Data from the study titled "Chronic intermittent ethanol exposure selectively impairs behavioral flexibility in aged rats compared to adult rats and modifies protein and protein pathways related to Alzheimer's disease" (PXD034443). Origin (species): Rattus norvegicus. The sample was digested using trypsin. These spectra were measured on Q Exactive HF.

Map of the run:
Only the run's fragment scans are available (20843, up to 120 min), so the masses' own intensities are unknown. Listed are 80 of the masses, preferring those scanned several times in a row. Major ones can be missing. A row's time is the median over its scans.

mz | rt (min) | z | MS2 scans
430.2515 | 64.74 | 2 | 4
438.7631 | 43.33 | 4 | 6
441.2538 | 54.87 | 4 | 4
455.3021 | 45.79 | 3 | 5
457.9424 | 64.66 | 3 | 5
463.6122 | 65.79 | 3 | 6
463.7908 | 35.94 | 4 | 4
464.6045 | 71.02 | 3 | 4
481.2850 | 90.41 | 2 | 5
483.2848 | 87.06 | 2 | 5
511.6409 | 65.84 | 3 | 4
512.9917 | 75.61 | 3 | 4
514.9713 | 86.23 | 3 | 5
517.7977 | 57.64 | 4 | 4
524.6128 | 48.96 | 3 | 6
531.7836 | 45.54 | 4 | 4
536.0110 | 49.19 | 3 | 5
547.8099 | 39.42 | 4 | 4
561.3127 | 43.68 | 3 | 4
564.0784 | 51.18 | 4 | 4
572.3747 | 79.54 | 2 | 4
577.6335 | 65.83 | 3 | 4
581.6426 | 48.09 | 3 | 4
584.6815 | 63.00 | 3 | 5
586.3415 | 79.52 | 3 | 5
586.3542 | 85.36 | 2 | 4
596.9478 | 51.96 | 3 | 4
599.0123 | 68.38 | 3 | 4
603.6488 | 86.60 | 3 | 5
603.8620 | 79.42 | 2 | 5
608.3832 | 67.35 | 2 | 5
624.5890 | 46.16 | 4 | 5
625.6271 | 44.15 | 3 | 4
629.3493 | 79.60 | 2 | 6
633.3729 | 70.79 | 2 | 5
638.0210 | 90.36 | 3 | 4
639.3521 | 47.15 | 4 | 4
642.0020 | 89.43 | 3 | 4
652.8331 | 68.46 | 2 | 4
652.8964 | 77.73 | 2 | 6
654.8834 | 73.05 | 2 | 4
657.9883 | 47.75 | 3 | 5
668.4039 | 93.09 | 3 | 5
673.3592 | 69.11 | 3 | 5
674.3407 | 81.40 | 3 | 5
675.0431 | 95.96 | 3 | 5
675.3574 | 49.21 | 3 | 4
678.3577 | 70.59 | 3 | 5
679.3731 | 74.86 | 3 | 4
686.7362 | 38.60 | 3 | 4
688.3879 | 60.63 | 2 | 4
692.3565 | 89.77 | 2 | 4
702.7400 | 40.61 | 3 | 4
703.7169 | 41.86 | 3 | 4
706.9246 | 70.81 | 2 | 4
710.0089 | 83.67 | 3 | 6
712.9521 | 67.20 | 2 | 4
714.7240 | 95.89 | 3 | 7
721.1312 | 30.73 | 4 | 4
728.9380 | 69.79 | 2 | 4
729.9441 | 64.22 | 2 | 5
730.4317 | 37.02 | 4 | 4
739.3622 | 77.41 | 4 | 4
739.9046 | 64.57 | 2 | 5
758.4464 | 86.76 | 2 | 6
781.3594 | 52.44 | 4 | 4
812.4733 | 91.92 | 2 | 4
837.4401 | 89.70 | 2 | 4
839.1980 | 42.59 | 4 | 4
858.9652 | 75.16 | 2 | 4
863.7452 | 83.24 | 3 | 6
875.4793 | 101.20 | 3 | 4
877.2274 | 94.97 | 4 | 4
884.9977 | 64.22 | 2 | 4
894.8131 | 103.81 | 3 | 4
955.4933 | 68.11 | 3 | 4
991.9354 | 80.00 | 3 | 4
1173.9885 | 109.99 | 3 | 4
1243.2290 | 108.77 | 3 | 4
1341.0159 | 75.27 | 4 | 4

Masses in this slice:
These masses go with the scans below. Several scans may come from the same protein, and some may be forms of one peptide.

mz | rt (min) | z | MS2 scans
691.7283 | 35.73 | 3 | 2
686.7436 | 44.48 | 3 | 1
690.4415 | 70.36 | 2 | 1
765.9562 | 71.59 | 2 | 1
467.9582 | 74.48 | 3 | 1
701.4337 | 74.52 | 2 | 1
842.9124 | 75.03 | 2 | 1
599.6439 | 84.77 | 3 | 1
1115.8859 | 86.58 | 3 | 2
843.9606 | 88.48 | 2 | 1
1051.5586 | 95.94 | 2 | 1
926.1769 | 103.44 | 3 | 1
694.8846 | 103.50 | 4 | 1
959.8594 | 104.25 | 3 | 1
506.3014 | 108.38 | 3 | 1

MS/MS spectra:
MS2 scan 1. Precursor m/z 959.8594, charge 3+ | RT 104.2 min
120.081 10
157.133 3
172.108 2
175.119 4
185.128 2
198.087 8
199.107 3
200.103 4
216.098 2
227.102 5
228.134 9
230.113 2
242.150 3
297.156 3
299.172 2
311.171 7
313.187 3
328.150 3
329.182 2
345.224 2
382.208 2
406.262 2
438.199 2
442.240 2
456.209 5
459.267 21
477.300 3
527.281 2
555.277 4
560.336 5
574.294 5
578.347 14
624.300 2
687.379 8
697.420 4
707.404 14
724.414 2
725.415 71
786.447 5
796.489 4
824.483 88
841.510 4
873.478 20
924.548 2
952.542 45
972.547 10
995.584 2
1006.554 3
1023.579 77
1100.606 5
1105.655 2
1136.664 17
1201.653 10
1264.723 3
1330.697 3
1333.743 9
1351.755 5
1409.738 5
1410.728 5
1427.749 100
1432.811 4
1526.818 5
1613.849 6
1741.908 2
Top candidate: [+304.2071]-TATFVQALQSVPETQVSVLDNGLR 99%
Protein: Cytochrome b-c1 complex subunit 1, mitochondrial (Uqcrc1, Q68FY0)
Fragment matches: 1427.75 is y13+, 824.48 is b5+, 1023.58 is b7+, 725.42 is b4+, 952.54 is b6+, 459.27 is y4+, 873.48 is y8+, 1136.66 is b8+, 707.40 is b4-H2O+, 578.35 is b3+, 1201.65 is y11+, 120.08 is Imm-F, 972.55 is y9+, 1333.74 is b10-H2O+, 228.13 is internal VQ, 198.09 is internal QS-H2O, 687.38 is y6+, 311.17 is internal LQS-H2O, 1613.85 is y15+, 1351.76 is b10+, 227.10 is internal PE, 456.21 is internal PETQ, 574.29 is y5+, 1410.73 is y13-NH3+, 1100.61 is y10+, 1409.74 is y13-H2O+, 1526.82 is y14+, 786.45 is y7+, 560.34 is b3-H2O+, 200.10 is internal QA, 555.28 is internal PETQV, 1432.81 is b11-H2O+, 175.12 is y1+, 796.49 is a5+, 697.42 is a4+, 1264.72 is b9+, 328.15 is internal PET, 1006.55 is b7-NH3+, 313.19 is internal QAL, 199.11 is internal PE-CO, 477.30 is b2+, 157.13 is internal AL-CO, 1330.70 is y12+, 242.15 is internal LQ, 406.26 is b1+, 924.55 is a6+, 185.13 is internal AL, 216.10 is internal QS, 329.18 is internal LQS, 1741.91 is y16+, 299.17 is internal VQA, 230.11 is internal TQ, 172.11 is internal QA-CO, 442.24 is y4-NH3+, 345.22 is y3+, 995.58 is a7+

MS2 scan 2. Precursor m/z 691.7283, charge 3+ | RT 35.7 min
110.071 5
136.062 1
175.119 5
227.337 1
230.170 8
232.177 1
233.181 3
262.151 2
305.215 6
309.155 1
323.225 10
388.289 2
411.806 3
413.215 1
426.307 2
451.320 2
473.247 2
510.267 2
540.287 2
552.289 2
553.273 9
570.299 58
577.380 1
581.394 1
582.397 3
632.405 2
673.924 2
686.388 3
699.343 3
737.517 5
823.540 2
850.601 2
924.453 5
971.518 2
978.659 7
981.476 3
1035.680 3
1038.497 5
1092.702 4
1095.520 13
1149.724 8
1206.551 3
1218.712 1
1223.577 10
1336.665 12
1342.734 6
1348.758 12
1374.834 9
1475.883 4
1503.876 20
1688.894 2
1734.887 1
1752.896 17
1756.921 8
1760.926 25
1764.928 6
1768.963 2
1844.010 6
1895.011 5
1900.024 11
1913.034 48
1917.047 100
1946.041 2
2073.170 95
Top candidate: [+304.2071]-K[+304.2071]LQGGGPQEPPNSR 99%
Protein: Kinesin light chain (Klc2, A0A8I5Y868)
Fragment matches: 2073.17 is precursor+, 570.30 is y5+, 1503.88 is b9+, 1095.52 is y11+, 1336.67 is y13+, 1223.58 is y12+, 1374.83 is b8+, 553.27 is y5-NH3+, 1149.72 is b6+, 978.66 is b3+, 305.22 is whole tag, 737.52 is b1+, 1038.50 is y10+, 924.45 is y8+, 175.12 is y1+, 1092.70 is b5+, 1475.88 is a9+, 699.34 is y6+, 1206.55 is y12-NH3+, 1035.68 is b4+, 981.48 is y9+, 473.25 is y4+, 552.29 is y5-H2O+, 850.60 is b2+, 262.15 is y2+, 309.16 is internal PPN

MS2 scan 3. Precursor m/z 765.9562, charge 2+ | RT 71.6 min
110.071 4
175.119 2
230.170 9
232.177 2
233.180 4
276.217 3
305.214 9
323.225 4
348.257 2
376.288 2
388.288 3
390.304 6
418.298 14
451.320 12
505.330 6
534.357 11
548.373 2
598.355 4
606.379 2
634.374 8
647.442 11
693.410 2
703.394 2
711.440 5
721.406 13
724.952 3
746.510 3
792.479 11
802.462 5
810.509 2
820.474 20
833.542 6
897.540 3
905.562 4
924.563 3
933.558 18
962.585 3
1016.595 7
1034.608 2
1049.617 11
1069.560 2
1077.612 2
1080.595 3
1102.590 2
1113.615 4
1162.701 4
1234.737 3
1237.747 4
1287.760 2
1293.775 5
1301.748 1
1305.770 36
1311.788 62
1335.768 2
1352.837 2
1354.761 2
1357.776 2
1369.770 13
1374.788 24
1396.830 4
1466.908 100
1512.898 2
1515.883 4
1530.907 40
Top candidate: [+304.2071]-LSESVLM[+15.9949]K[+304.2071] 99%
Protein: Serine/threonine-protein kinase BRSK1 (Brsk1, B2DD29) (or a close relative)
Fragment matches: 1530.91 is precursor+, 820.47 is b5+, 933.56 is b6+, 418.30 is b1+, 721.41 is b4+, 451.32 is y1+, 647.44 is y3-CH4SO+, 792.48 is a5+, 534.36 is y2-CH4SO+, 1049.62 is y7-CH4SO+, 305.21 is whole tag, 634.37 is b3+, 1016.60 is b7-CH4SO+, 833.54 is y5-CH4SO+, 390.30 is a1+, 505.33 is b2+, 711.44 is y3+, 802.46 is b5-H2O+, 1113.62 is y7+, 598.36 is y2+, 905.56 is a6+, 746.51 is y4-CH4SO+, 897.54 is y5+, 1080.60 is b7+, 962.59 is y6-CH4SO+, 606.38 is a3+, 693.41 is a4+, 703.39 is b4-H2O+, 810.51 is y4+

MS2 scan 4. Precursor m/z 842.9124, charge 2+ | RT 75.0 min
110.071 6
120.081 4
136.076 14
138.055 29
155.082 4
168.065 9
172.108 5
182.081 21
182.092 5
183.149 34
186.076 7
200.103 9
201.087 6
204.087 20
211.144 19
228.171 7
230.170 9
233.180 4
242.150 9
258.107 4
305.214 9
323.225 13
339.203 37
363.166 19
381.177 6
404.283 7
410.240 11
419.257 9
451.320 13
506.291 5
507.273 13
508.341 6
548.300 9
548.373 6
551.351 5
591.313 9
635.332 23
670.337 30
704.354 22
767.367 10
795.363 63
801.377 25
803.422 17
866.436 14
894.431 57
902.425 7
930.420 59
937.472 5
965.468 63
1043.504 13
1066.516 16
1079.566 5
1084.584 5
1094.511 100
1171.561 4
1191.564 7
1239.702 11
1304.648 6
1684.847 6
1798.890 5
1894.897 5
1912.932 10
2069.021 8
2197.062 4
Top candidate: unidentified

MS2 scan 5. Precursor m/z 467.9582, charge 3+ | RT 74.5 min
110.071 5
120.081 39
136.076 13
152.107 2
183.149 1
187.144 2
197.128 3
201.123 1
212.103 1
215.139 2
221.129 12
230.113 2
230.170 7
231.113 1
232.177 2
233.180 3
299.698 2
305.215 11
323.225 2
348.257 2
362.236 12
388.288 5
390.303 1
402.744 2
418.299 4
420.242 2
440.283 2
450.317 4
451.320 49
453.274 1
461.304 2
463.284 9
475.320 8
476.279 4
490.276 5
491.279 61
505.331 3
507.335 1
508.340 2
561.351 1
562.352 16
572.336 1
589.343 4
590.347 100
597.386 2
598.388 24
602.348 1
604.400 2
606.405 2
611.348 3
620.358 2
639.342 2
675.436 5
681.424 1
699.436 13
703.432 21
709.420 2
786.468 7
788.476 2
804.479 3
Top candidate: [+304.2071]-GEVLTFK[+304.2071] 99%
Protein: Similar to CG31653-PA, isoform CRA_a (Bltp3b, A6IFS5)
Fragment matches: 590.35 is b3+, 491.28 is b2+, 451.32 is y1+, 120.08 is Imm-F, 598.39 is y2+, 703.43 is b4+, 562.35 is a3+, 699.44 is y3+, 362.24 is b1+, 305.22 is whole tag, 463.28 is a2+, 786.47 is b5-H2O+, 675.44 is a4+, 197.13 is internal LT-H2O, 804.48 is b5+, 215.14 is internal LT, 299.70 is y2++, 187.14 is internal LT-CO, 572.34 is b3-H2O+, 681.42 is y3-H2O+

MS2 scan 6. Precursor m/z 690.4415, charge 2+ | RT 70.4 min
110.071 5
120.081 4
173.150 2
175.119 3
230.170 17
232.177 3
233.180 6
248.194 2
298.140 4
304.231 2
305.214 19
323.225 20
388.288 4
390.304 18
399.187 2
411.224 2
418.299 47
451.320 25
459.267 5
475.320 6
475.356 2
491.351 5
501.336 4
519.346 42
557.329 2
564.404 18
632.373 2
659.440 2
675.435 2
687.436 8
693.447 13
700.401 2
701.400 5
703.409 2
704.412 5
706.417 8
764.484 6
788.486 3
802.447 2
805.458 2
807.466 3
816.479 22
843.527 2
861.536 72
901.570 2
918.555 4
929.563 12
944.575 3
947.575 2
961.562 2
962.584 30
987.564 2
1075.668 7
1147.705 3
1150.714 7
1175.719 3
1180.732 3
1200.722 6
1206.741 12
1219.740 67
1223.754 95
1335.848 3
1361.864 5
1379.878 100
Top candidate: [+304.2071]-LTPAELK[+304.2071] 99%
Protein: Bifunctional 3'-phosphoadenosine 5'-phosphosulfate synthase 1 (Papss1, A0A0G2K0L0)
Fragment matches: 1379.88 is precursor+, 861.54 is y5+, 418.30 is b1+, 519.35 is b2+, 962.58 is y6+, 451.32 is y1+, 816.48 is b5+, 305.21 is whole tag, 564.40 is y2+, 390.30 is a1+, 693.45 is y3+, 929.56 is b6+, 687.44 is b4+, 764.48 is y4+, 491.35 is a2+, 298.14 is internal PAE, 501.34 is b2-H2O+, 788.49 is a5+, 944.58 is y6-H2O+, 659.44 is a4+, 399.19 is internal TPAE, 411.22 is internal PAEL, 901.57 is a6+, 843.53 is y5-H2O+, 675.44 is y3-H2O+

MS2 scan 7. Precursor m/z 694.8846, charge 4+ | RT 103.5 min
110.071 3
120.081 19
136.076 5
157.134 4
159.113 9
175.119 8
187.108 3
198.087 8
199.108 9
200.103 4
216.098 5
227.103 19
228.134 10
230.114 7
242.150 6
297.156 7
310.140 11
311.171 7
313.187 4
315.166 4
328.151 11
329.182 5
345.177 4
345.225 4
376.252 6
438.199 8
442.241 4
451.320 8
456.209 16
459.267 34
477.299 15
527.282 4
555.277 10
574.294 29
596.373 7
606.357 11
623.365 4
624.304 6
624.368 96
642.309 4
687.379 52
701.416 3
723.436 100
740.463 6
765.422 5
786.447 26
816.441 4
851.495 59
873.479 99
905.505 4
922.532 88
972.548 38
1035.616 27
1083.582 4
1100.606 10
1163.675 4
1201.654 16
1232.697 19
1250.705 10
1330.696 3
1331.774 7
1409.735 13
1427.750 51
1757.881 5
Relative to scan 1, this peptide measures about 101.05 Da lighter. Shared peaks include that scan's y6+, y7+, y8+, y9+, y10+, y11+, y12+ and y13+. Moved by the same mass: that scan's b2+ to 376.25 (b1+ here), b3+ to 477.30 (b2+ here), b4+ to 624.37 (b3+ here), b5+ to 723.44 (b4+ here), b6+ to 851.50 (b5+ here).
Top candidate: [+304.2071]-ATFVQALQSVPETQVSVLDNGLR 99%
Protein: Cytochrome b-c1 complex subunit 1, mitochondrial (Uqcrc1, Q68FY0)
Fragment matches: 723.44 is b4+, 873.48 is y8+, 624.37 is b3+, 922.53 is b6+, 851.50 is b5+, 687.38 is y6+, 1427.75 is y13+, 972.55 is y9+, 459.27 is y4+, 574.29 is y5+, 1035.62 is b7+, 786.45 is y7+, 227.10 is internal PE, 1232.70 is b9-H2O+, 120.08 is Imm-F, 456.21 is internal PETQ, 1201.65 is y11+, 477.30 is b2+, 1409.74 is y13-H2O+, 328.15 is internal PET, 606.36 is b3-H2O+, 310.14 is internal PET-H2O, 1250.71 is b9+, 1100.61 is y10+, 555.28 is internal PETQV, 228.13 is internal VQ, 159.11 is internal SV-CO, 199.11 is internal PE-CO, 198.09 is internal QS-H2O, 175.12 is y1+, 311.17 is internal LQS-H2O, 297.16 is internal QSV-H2O, 230.11 is internal TQ, 596.37 is a3+, 1331.77 is b10-H2O+, 376.25 is b1+, 242.15 is internal LQ, 329.18 is internal LQS, 216.10 is internal QS, 1163.68 is b8+, 905.51 is b6-NH3+, 200.10 is internal QA, 442.24 is y4-NH3+, 1083.58 is y10-NH3+, 642.31 is internal PETQVS, 313.19 is internal QAL, 345.23 is y3+, 315.17 is internal QSV, 1330.70 is y12+, 187.11 is internal SV

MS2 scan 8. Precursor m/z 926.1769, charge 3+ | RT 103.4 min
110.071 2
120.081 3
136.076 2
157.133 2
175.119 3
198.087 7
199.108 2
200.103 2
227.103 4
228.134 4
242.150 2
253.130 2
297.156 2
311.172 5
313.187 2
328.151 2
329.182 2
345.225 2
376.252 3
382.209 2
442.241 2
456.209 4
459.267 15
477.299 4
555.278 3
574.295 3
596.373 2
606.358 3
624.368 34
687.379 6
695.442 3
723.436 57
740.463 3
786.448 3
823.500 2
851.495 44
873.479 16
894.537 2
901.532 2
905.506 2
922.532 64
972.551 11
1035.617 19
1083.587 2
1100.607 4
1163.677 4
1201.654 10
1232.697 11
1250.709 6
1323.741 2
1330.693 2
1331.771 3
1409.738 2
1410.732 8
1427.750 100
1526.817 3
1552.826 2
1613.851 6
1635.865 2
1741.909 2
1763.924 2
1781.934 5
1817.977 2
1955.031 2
Same neutral mass as scan 7, at another charge and at about the same time. The peaks in common include that scan's y6+, y7+, y8+, y9+, y10+, y11+, y12+ and y13+.
Top candidate: [+304.2071]-ATFVQALQSVPETQVSVLDNGLR 99%
Protein: Cytochrome b-c1 complex subunit 1, mitochondrial (Uqcrc1, Q68FY0)
Fragment matches: 1427.75 is y13+, 922.53 is b6+, 723.44 is b4+, 851.50 is b5+, 624.37 is b3+, 1035.62 is b7+, 873.48 is y8+, 459.27 is y4+, 972.55 is y9+, 1232.70 is b9-H2O+, 1201.65 is y11+, 1410.73 is y13-NH3+, 1250.71 is b9+, 687.38 is y6+, 1613.85 is y15+, 311.17 is internal LQS-H2O, 477.30 is b2+, 227.10 is internal PE, 1100.61 is y10+, 456.21 is internal PETQ, 1163.68 is b8+, 228.13 is internal VQ, 786.45 is y7+, 574.30 is y5+, 1331.77 is b10-H2O+, 555.28 is internal PETQV, 376.25 is b1+, 175.12 is y1+, 1526.82 is y14+, 606.36 is b3-H2O+, 695.44 is a4+, 120.08 is Imm-F, 328.15 is internal PET, 199.11 is internal PE-CO, 200.10 is internal QA, 905.51 is b6-NH3+, 1409.74 is y13-H2O+, 313.19 is internal QAL, 1330.69 is y12+, 596.37 is a3+, 823.50 is a5+, 242.15 is internal LQ, 1741.91 is y16+, 442.24 is y4-NH3+, 894.54 is a6+, 329.18 is internal LQS, 1083.59 is y10-NH3+, 345.23 is y3+

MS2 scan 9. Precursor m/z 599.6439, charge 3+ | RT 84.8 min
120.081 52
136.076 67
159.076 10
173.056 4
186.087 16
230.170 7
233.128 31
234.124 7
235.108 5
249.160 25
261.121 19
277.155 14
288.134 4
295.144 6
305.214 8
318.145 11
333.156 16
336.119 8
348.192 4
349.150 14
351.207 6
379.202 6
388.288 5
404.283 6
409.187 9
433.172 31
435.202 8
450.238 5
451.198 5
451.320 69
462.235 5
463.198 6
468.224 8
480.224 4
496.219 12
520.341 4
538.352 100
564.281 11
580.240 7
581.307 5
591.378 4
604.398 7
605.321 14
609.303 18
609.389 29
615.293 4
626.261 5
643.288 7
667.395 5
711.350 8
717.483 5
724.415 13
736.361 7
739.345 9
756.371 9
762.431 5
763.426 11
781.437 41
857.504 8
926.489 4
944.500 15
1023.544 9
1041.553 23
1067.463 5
Top candidate: IYANFFPYGDASK[+304.2071] 99%
Protein: Neuron-specific calcium-binding protein hippocalcin (Hpca, P84076) (or a close relative)
Fragment matches: 538.35 is y2+, 451.32 is y1+, 136.08 is Imm-Y, 120.08 is Imm-F, 781.44 is y5+, 433.17 is internal PYGD, 233.13 is internal PY-CO, 609.39 is y3+, 249.16 is a2+, 1041.55 is y7+, 261.12 is internal PY, 609.30 is b5+, 333.16 is internal ANF, 186.09 is internal AN, 944.50 is y6+, 277.16 is b2+, 349.15 is internal YAN, 724.42 is y4+, 496.22 is internal YANF, 763.43 is y5-H2O+, 318.15 is internal PYG, 159.08 is internal AS, 409.19 is internal NFF, 756.37 is b6+, 1023.54 is y7-H2O+, 739.35 is b6-NH3+, 305.21 is whole tag, 336.12 is internal YGD, 295.14 is internal FF, 581.31 is a5+, 462.24 is b4+, 235.11 is internal YA, 591.38 is y3-H2O+, 926.49 is y6-H2O+, 173.06 is internal GD, 480.22 is internal ANFF, 348.19 is b3+, 520.34 is y2-H2O+

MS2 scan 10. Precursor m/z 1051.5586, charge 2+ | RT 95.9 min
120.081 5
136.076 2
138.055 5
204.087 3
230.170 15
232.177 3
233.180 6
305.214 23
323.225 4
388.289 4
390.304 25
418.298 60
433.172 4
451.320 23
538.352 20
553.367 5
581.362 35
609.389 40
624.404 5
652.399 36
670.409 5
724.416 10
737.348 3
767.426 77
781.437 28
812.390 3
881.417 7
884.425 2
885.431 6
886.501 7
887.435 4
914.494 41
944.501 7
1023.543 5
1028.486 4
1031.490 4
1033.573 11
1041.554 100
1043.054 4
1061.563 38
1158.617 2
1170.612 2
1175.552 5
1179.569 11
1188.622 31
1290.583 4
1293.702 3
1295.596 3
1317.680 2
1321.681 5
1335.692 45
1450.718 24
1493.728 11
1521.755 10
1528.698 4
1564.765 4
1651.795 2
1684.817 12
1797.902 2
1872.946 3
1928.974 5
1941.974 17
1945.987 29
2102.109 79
Against scan 9, this peptide measures about 305.19 Da heavier. Recurring here: scan 9's y1+, y2+, y3+, y4+, y5+, y6+ and y7+. Moved by the same mass: scan 9's b4+ to 767.43, b5+ to 914.49, b6+ to 1061.56.
Top candidate: [+304.2071]-IYAN[+0.9840]FFPYGDASK[+304.2071] 99%
Protein: Neuron-specific calcium-binding protein hippocalcin (Hpca, P84076) (or a close relative)
Fragment matches: 1041.55 is y7+, 2102.11 is precursor+, 767.43 is b4+, 418.30 is b1+, 1335.69 is y9+, 914.49 is b5+, 609.39 is y3+, 1061.56 is b6+, 652.40 is b3+, 581.36 is b2+, 1188.62 is y8+, 781.44 is y5+, 390.30 is a1+, 1450.72 is y10+, 451.32 is y1+, 305.21 is whole tag, 538.35 is y2+, 1684.82 is y12+, 1033.57 is a6+, 1493.73 is b10+, 1521.76 is y11+, 724.42 is y4+, 886.50 is a5+, 944.50 is y6+, 1321.68 is b8+, 624.40 is a3+, 1023.54 is y7-H2O+, 120.08 is Imm-F, 553.37 is a2+, 433.17 is internal PYGD, 1043.05 is precursor-NH3++, 1564.77 is b11+, 1170.61 is y8-H2O+, 136.08 is Imm-Y, 1651.80 is b12+, 1158.62 is b7+, 1317.68 is y9-H2O+

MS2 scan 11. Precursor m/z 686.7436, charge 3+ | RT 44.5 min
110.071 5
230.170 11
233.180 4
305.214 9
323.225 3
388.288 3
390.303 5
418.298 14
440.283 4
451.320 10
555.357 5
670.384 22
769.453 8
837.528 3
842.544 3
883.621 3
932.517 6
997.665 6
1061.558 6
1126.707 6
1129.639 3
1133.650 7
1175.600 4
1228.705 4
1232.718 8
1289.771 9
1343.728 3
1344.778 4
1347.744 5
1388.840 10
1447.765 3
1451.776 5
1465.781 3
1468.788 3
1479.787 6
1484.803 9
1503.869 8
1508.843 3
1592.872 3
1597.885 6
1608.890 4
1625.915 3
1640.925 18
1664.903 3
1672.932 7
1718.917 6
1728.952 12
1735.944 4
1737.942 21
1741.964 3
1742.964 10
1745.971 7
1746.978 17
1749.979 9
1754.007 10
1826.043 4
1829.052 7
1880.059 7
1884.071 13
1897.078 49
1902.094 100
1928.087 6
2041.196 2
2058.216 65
Top candidate: [+304.2071]-LHDVYENK[+304.2071]K[+304.2071] 99%
Protein: Serine/threonine-protein kinase BRSK1 (Brsk1, B2DD29) (or a close relative)
Fragment matches: 2058.22 is precursor+, 670.38 is b3+, 1640.93 is y8+, 418.30 is b1+, 1388.84 is y6+, 451.32 is y1+, 1289.77 is y5+, 305.21 is whole tag, 769.45 is b4+, 1503.87 is y7+, 1126.71 is y4+, 1061.56 is b6+, 932.52 is b5+, 997.67 is y3+, 555.36 is b2+, 390.30 is a1+, 110.07 is Imm-H, 1175.60 is b7+, 883.62 is y2+

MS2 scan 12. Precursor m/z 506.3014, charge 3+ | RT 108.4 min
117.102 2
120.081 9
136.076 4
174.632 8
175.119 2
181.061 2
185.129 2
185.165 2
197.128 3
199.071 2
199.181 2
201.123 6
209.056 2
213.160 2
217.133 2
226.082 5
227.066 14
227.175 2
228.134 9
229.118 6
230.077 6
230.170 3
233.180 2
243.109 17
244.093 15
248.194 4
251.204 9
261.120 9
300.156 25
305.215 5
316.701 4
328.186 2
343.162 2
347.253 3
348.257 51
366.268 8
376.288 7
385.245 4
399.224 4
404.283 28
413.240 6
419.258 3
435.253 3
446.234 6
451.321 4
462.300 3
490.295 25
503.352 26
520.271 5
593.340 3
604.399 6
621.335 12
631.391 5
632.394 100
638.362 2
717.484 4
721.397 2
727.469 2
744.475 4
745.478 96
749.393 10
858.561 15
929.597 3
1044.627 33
Top candidate: [+304.2071]-VVELLADIVQN 99%
Protein: Cytochrome b-c1 complex subunit 1, mitochondrial (Uqcrc1, Q68FY0)
Fragment matches: 632.39 is b3+, 745.48 is b4+, 1044.63 is b7+, 404.28 is b1+, 503.35 is b2+, 300.16 is internal LAD, 243.11 is y2-H2O+, 244.09 is y2-NH3+, 858.56 is b5+, 261.12 is y2+, 228.13 is internal VQ, 376.29 is a1+, 604.40 is a3+, 201.12 is internal VE-CO, 229.12 is internal VE, 413.24 is internal LLAD, 305.22 is whole tag, 717.48 is a4+, 399.22 is internal ADIV, 929.60 is b6+, 343.16 is y3-NH3+, 213.16 is internal IV, 185.17 is internal IV-CO, 727.47 is b4-H2O+, 199.18 is internal LL-CO, 227.18 is internal LL, 185.13 is internal LA, 328.19 is internal DIV

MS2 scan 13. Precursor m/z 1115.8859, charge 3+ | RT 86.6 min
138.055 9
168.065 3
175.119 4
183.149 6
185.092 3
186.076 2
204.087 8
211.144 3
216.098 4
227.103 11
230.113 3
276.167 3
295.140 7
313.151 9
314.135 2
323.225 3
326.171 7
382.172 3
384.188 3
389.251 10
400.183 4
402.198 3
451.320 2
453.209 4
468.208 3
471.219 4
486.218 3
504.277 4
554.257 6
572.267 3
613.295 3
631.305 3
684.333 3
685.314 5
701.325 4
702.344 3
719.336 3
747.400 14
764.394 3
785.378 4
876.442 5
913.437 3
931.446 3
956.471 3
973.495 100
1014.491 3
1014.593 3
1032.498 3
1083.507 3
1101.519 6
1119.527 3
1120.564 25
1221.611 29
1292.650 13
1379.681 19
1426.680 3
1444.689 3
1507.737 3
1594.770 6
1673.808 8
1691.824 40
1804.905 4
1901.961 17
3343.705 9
Top candidate: QSSVTQATQTSPEVPLPSQSATFPEGSVDITR 99%
Protein: Similar to CG31653-PA, isoform CRA_a (Bltp3b, A6IFS5)
Fragment matches: 973.50 is y9+, 1691.82 is y16+, 1221.61 is y11+, 1120.56 is y10+, 1379.68 is y13+, 1901.96 is y18+, 747.40 is y7+, 1292.65 is y12+, 227.10 is internal PE, 389.25 is y3+, 313.15 is internal PSQ, 1673.81 is y16-H2O+, 326.17 is internal PEV, 295.14 is internal PSQ-H2O, 183.15 is internal PL-CO, 1594.77 is y15+, 1101.52 is b11-H2O+, 685.31 is b7-NH3+, 876.44 is y8+, 175.12 is y1+, 400.18 is internal PSQS, 504.28 is y4+, 1804.91 is y17+, 216.10 is b2+, 785.38 is b8-H2O+, 471.22 is internal PSQSA, 185.09 is internal SP, 1444.69 is b14+, 613.30 is b6-H2O+, 913.44 is b9-H2O+, 230.11 is internal TQ, 1119.53 is b11+, 384.19 is b4-H2O+, 684.33 is b7-H2O+, 402.20 is b4+, 702.34 is b7+, 631.31 is b6+, 572.27 is internal PSQSAT, 211.14 is internal PL, 1507.74 is y14+, 956.47 is y9-NH3+, 931.45 is b9+, 486.22 is b5-NH3+, 1032.50 is b10+, 1426.68 is b14-H2O+, 1014.49 is b10-H2O+, 276.17 is y2+, 314.14 is internal SPE

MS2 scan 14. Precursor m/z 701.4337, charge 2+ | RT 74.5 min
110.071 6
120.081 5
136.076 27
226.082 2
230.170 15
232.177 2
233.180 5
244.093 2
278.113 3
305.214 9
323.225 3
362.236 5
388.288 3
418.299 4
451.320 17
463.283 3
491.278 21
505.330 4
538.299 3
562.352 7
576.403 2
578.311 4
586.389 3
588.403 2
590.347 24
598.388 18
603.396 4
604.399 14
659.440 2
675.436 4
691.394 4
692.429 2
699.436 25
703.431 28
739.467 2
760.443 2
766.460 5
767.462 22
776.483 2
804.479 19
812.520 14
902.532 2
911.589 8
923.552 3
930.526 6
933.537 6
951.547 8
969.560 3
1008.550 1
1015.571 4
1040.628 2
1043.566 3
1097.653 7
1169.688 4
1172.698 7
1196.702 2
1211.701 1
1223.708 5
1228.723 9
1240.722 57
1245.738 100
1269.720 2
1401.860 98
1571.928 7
The same neutral mass as scan 5, in a different charge state and at about the same time. Shared peaks include scan 5's b1+, b2+, b3+, b4+, b5+, y1+, y2+ and y3+.
Top candidate: [+304.2071]-GEVLTFK[+304.2071] 99%
Protein: Similar to CG31653-PA, isoform CRA_a (Bltp3b, A6IFS5)
Fragment matches: 1401.86 is precursor+, 703.43 is b4+, 699.44 is y3+, 590.35 is b3+, 491.28 is b2+, 804.48 is b5+, 598.39 is y2+, 451.32 is y1+, 812.52 is y4+, 305.21 is whole tag, 951.55 is b6+, 911.59 is y5+, 562.35 is a3+, 933.54 is b6-H2O+, 120.08 is Imm-F, 362.24 is b1+, 675.44 is a4+, 463.28 is a2+, 923.55 is a6+, 776.48 is a5+, 1040.63 is y6+, 692.43 is precursor-H2O++

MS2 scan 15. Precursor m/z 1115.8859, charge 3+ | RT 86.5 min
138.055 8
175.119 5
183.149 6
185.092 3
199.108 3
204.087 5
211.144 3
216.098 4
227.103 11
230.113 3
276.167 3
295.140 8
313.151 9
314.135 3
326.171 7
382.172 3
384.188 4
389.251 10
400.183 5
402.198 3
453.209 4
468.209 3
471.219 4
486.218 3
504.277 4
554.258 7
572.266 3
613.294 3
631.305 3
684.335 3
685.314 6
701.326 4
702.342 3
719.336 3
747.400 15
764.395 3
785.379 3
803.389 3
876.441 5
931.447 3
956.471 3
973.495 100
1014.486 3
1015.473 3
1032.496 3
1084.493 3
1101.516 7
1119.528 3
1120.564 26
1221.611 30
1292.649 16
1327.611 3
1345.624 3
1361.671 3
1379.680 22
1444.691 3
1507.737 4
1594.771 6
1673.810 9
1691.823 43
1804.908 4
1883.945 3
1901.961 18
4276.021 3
The same precursor as scan 13 and at about the same time. Shared peaks include that scan's y11+, y12+, y13+, y14+, y15+, y16+, y17+ and y18+.
Top candidate: QSSVTQATQTSPEVPLPSQSATFPEGSVDITR 99%
Protein: Similar to CG31653-PA, isoform CRA_a (Bltp3b, A6IFS5)
Fragment matches: 973.50 is y9+, 1691.82 is y16+, 1221.61 is y11+, 1120.56 is y10+, 1379.68 is y13+, 1901.96 is y18+, 1292.65 is y12+, 747.40 is y7+, 227.10 is internal PE, 389.25 is y3+, 1673.81 is y16-H2O+, 313.15 is internal PSQ, 295.14 is internal PSQ-H2O, 1101.52 is b11-H2O+, 326.17 is internal PEV, 685.31 is b7-NH3+, 183.15 is internal PL-CO, 1594.77 is y15+, 876.44 is y8+, 400.18 is internal PSQS, 175.12 is y1+, 471.22 is internal PSQSA, 1507.74 is y14+, 504.28 is y4+, 1804.91 is y17+, 384.19 is b4-H2O+, 216.10 is b2+, 211.14 is internal PL, 785.38 is b8-H2O+, 702.34 is b7+, 199.11 is internal PE-CO, 1014.49 is b10-H2O+, 1032.50 is b10+, 230.11 is internal TQ, 314.14 is internal SPE, 185.09 is internal SP, 1119.53 is b11+, 1444.69 is b14+, 572.27 is internal PSQSAT, 402.20 is b4+, 931.45 is b9+, 613.29 is b6-H2O+, 276.17 is y2+, 956.47 is y9-NH3+, 1015.47 is b10-NH3+, 803.39 is b8+, 631.31 is b6+, 1361.67 is y13-H2O+, 1883.95 is y18-H2O+, 1327.61 is b13-H2O+, 1345.62 is b13+, 684.34 is b7-H2O+, 486.22 is b5-NH3+

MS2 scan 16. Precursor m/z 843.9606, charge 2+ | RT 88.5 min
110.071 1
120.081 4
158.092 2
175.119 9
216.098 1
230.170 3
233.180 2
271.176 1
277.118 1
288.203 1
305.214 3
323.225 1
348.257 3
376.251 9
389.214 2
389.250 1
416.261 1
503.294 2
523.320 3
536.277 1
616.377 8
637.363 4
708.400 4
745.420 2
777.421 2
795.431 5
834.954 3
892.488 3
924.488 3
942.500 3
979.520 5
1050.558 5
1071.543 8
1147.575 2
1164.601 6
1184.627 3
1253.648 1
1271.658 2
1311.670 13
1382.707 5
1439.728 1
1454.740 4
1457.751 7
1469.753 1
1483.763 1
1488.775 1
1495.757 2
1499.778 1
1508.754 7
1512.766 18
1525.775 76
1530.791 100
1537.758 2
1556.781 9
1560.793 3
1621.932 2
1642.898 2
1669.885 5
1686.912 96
Top candidate: [+304.2071]-AFNASFELSQLR 99%
Protein: Similar to CG31653-PA, isoform CRA_a (Bltp3b, A6IFS5)
Fragment matches: 1686.91 is precursor+, 1311.67 is y11+, 376.25 is b1+, 175.12 is y1+, 616.38 is y5+, 1071.54 is b7+, 1164.60 is y10+, 979.52 is y8+, 1050.56 is y9+, 795.43 is b5+, 120.08 is Imm-F, 637.36 is b3+, 708.40 is b4+, 348.26 is a1+, 305.21 is whole tag, 942.50 is b6+, 834.95 is precursor-H2O++, 523.32 is b2+, 1184.63 is b8+, 892.49 is y7+, 924.49 is b6-H2O+, 777.42 is b5-H2O+, 503.29 is y4+, 1147.58 is y10-NH3+, 1271.66 is b9+, 745.42 is y6+, 158.09 is y1-NH3+, 271.18 is y2-NH3+, 288.20 is y2+, 1253.65 is b9-H2O+, 416.26 is y3+

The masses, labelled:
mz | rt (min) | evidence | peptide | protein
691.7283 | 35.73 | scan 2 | [+304.2071]-K[+304.2071]LQGGGPQEPPNSR | Klc2
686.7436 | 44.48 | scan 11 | [+304.2071]-LHDVYENK[+304.2071]K[+304.2071] | Brsk1 (or a close relative)
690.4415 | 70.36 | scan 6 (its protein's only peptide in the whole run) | [+304.2071]-LTPAELK[+304.2071] | Papss1 (rests on one peptide)
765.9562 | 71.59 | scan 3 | [+304.2071]-LSESVLM[+15.9949]K[+304.2071] | Brsk1 (or a close relative)
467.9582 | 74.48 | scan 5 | [+304.2071]-GEVLTFK[+304.2071] | Bltp3b
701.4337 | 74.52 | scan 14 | [+304.2071]-GEVLTFK[+304.2071] | Bltp3b
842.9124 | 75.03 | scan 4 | unassigned | -
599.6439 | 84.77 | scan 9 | IYANFFPYGDASK[+304.2071] | Hpca (or a close relative)
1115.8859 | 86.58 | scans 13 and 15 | QSSVTQATQTSPEVPLPSQSATFPEGSVDITR | Bltp3b
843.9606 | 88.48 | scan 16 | [+304.2071]-AFNASFELSQLR | Bltp3b
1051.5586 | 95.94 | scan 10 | [+304.2071]-IYAN[+0.9840]FFPYGDASK[+304.2071] | Hpca (or a close relative)
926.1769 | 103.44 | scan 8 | [+304.2071]-ATFVQALQSVPETQVSVLDNGLR | Uqcrc1
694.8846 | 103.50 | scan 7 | [+304.2071]-ATFVQALQSVPETQVSVLDNGLR | Uqcrc1
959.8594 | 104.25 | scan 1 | [+304.2071]-TATFVQALQSVPETQVSVLDNGLR | Uqcrc1
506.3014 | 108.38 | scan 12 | [+304.2071]-VVELLADIVQN | Uqcrc1

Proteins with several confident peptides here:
- Scans 1, 7, 8 and 12: 3 peptides of Cytochrome b-c1 complex subunit 1, mitochondrial (Uqcrc1, Q68FY0). These scans cover residues 35-58 and 143-153 of its 480 residues.
- Scans 3 and 11: 2 peptides of Serine/threonine-protein kinase BRSK1 (Brsk1, B2DD29). These scans cover residues 70-77 and 96-104 of its 778 residues. Each could also come from a close relative.
- Scans 5, 13, 14, 15 and 16: 3 peptides of Similar to CG31653-PA, isoform CRA_a (Bltp3b, A6IFS5). These scans cover residues 140-151, 175-181 and 1390-1421 of its 1467 residues.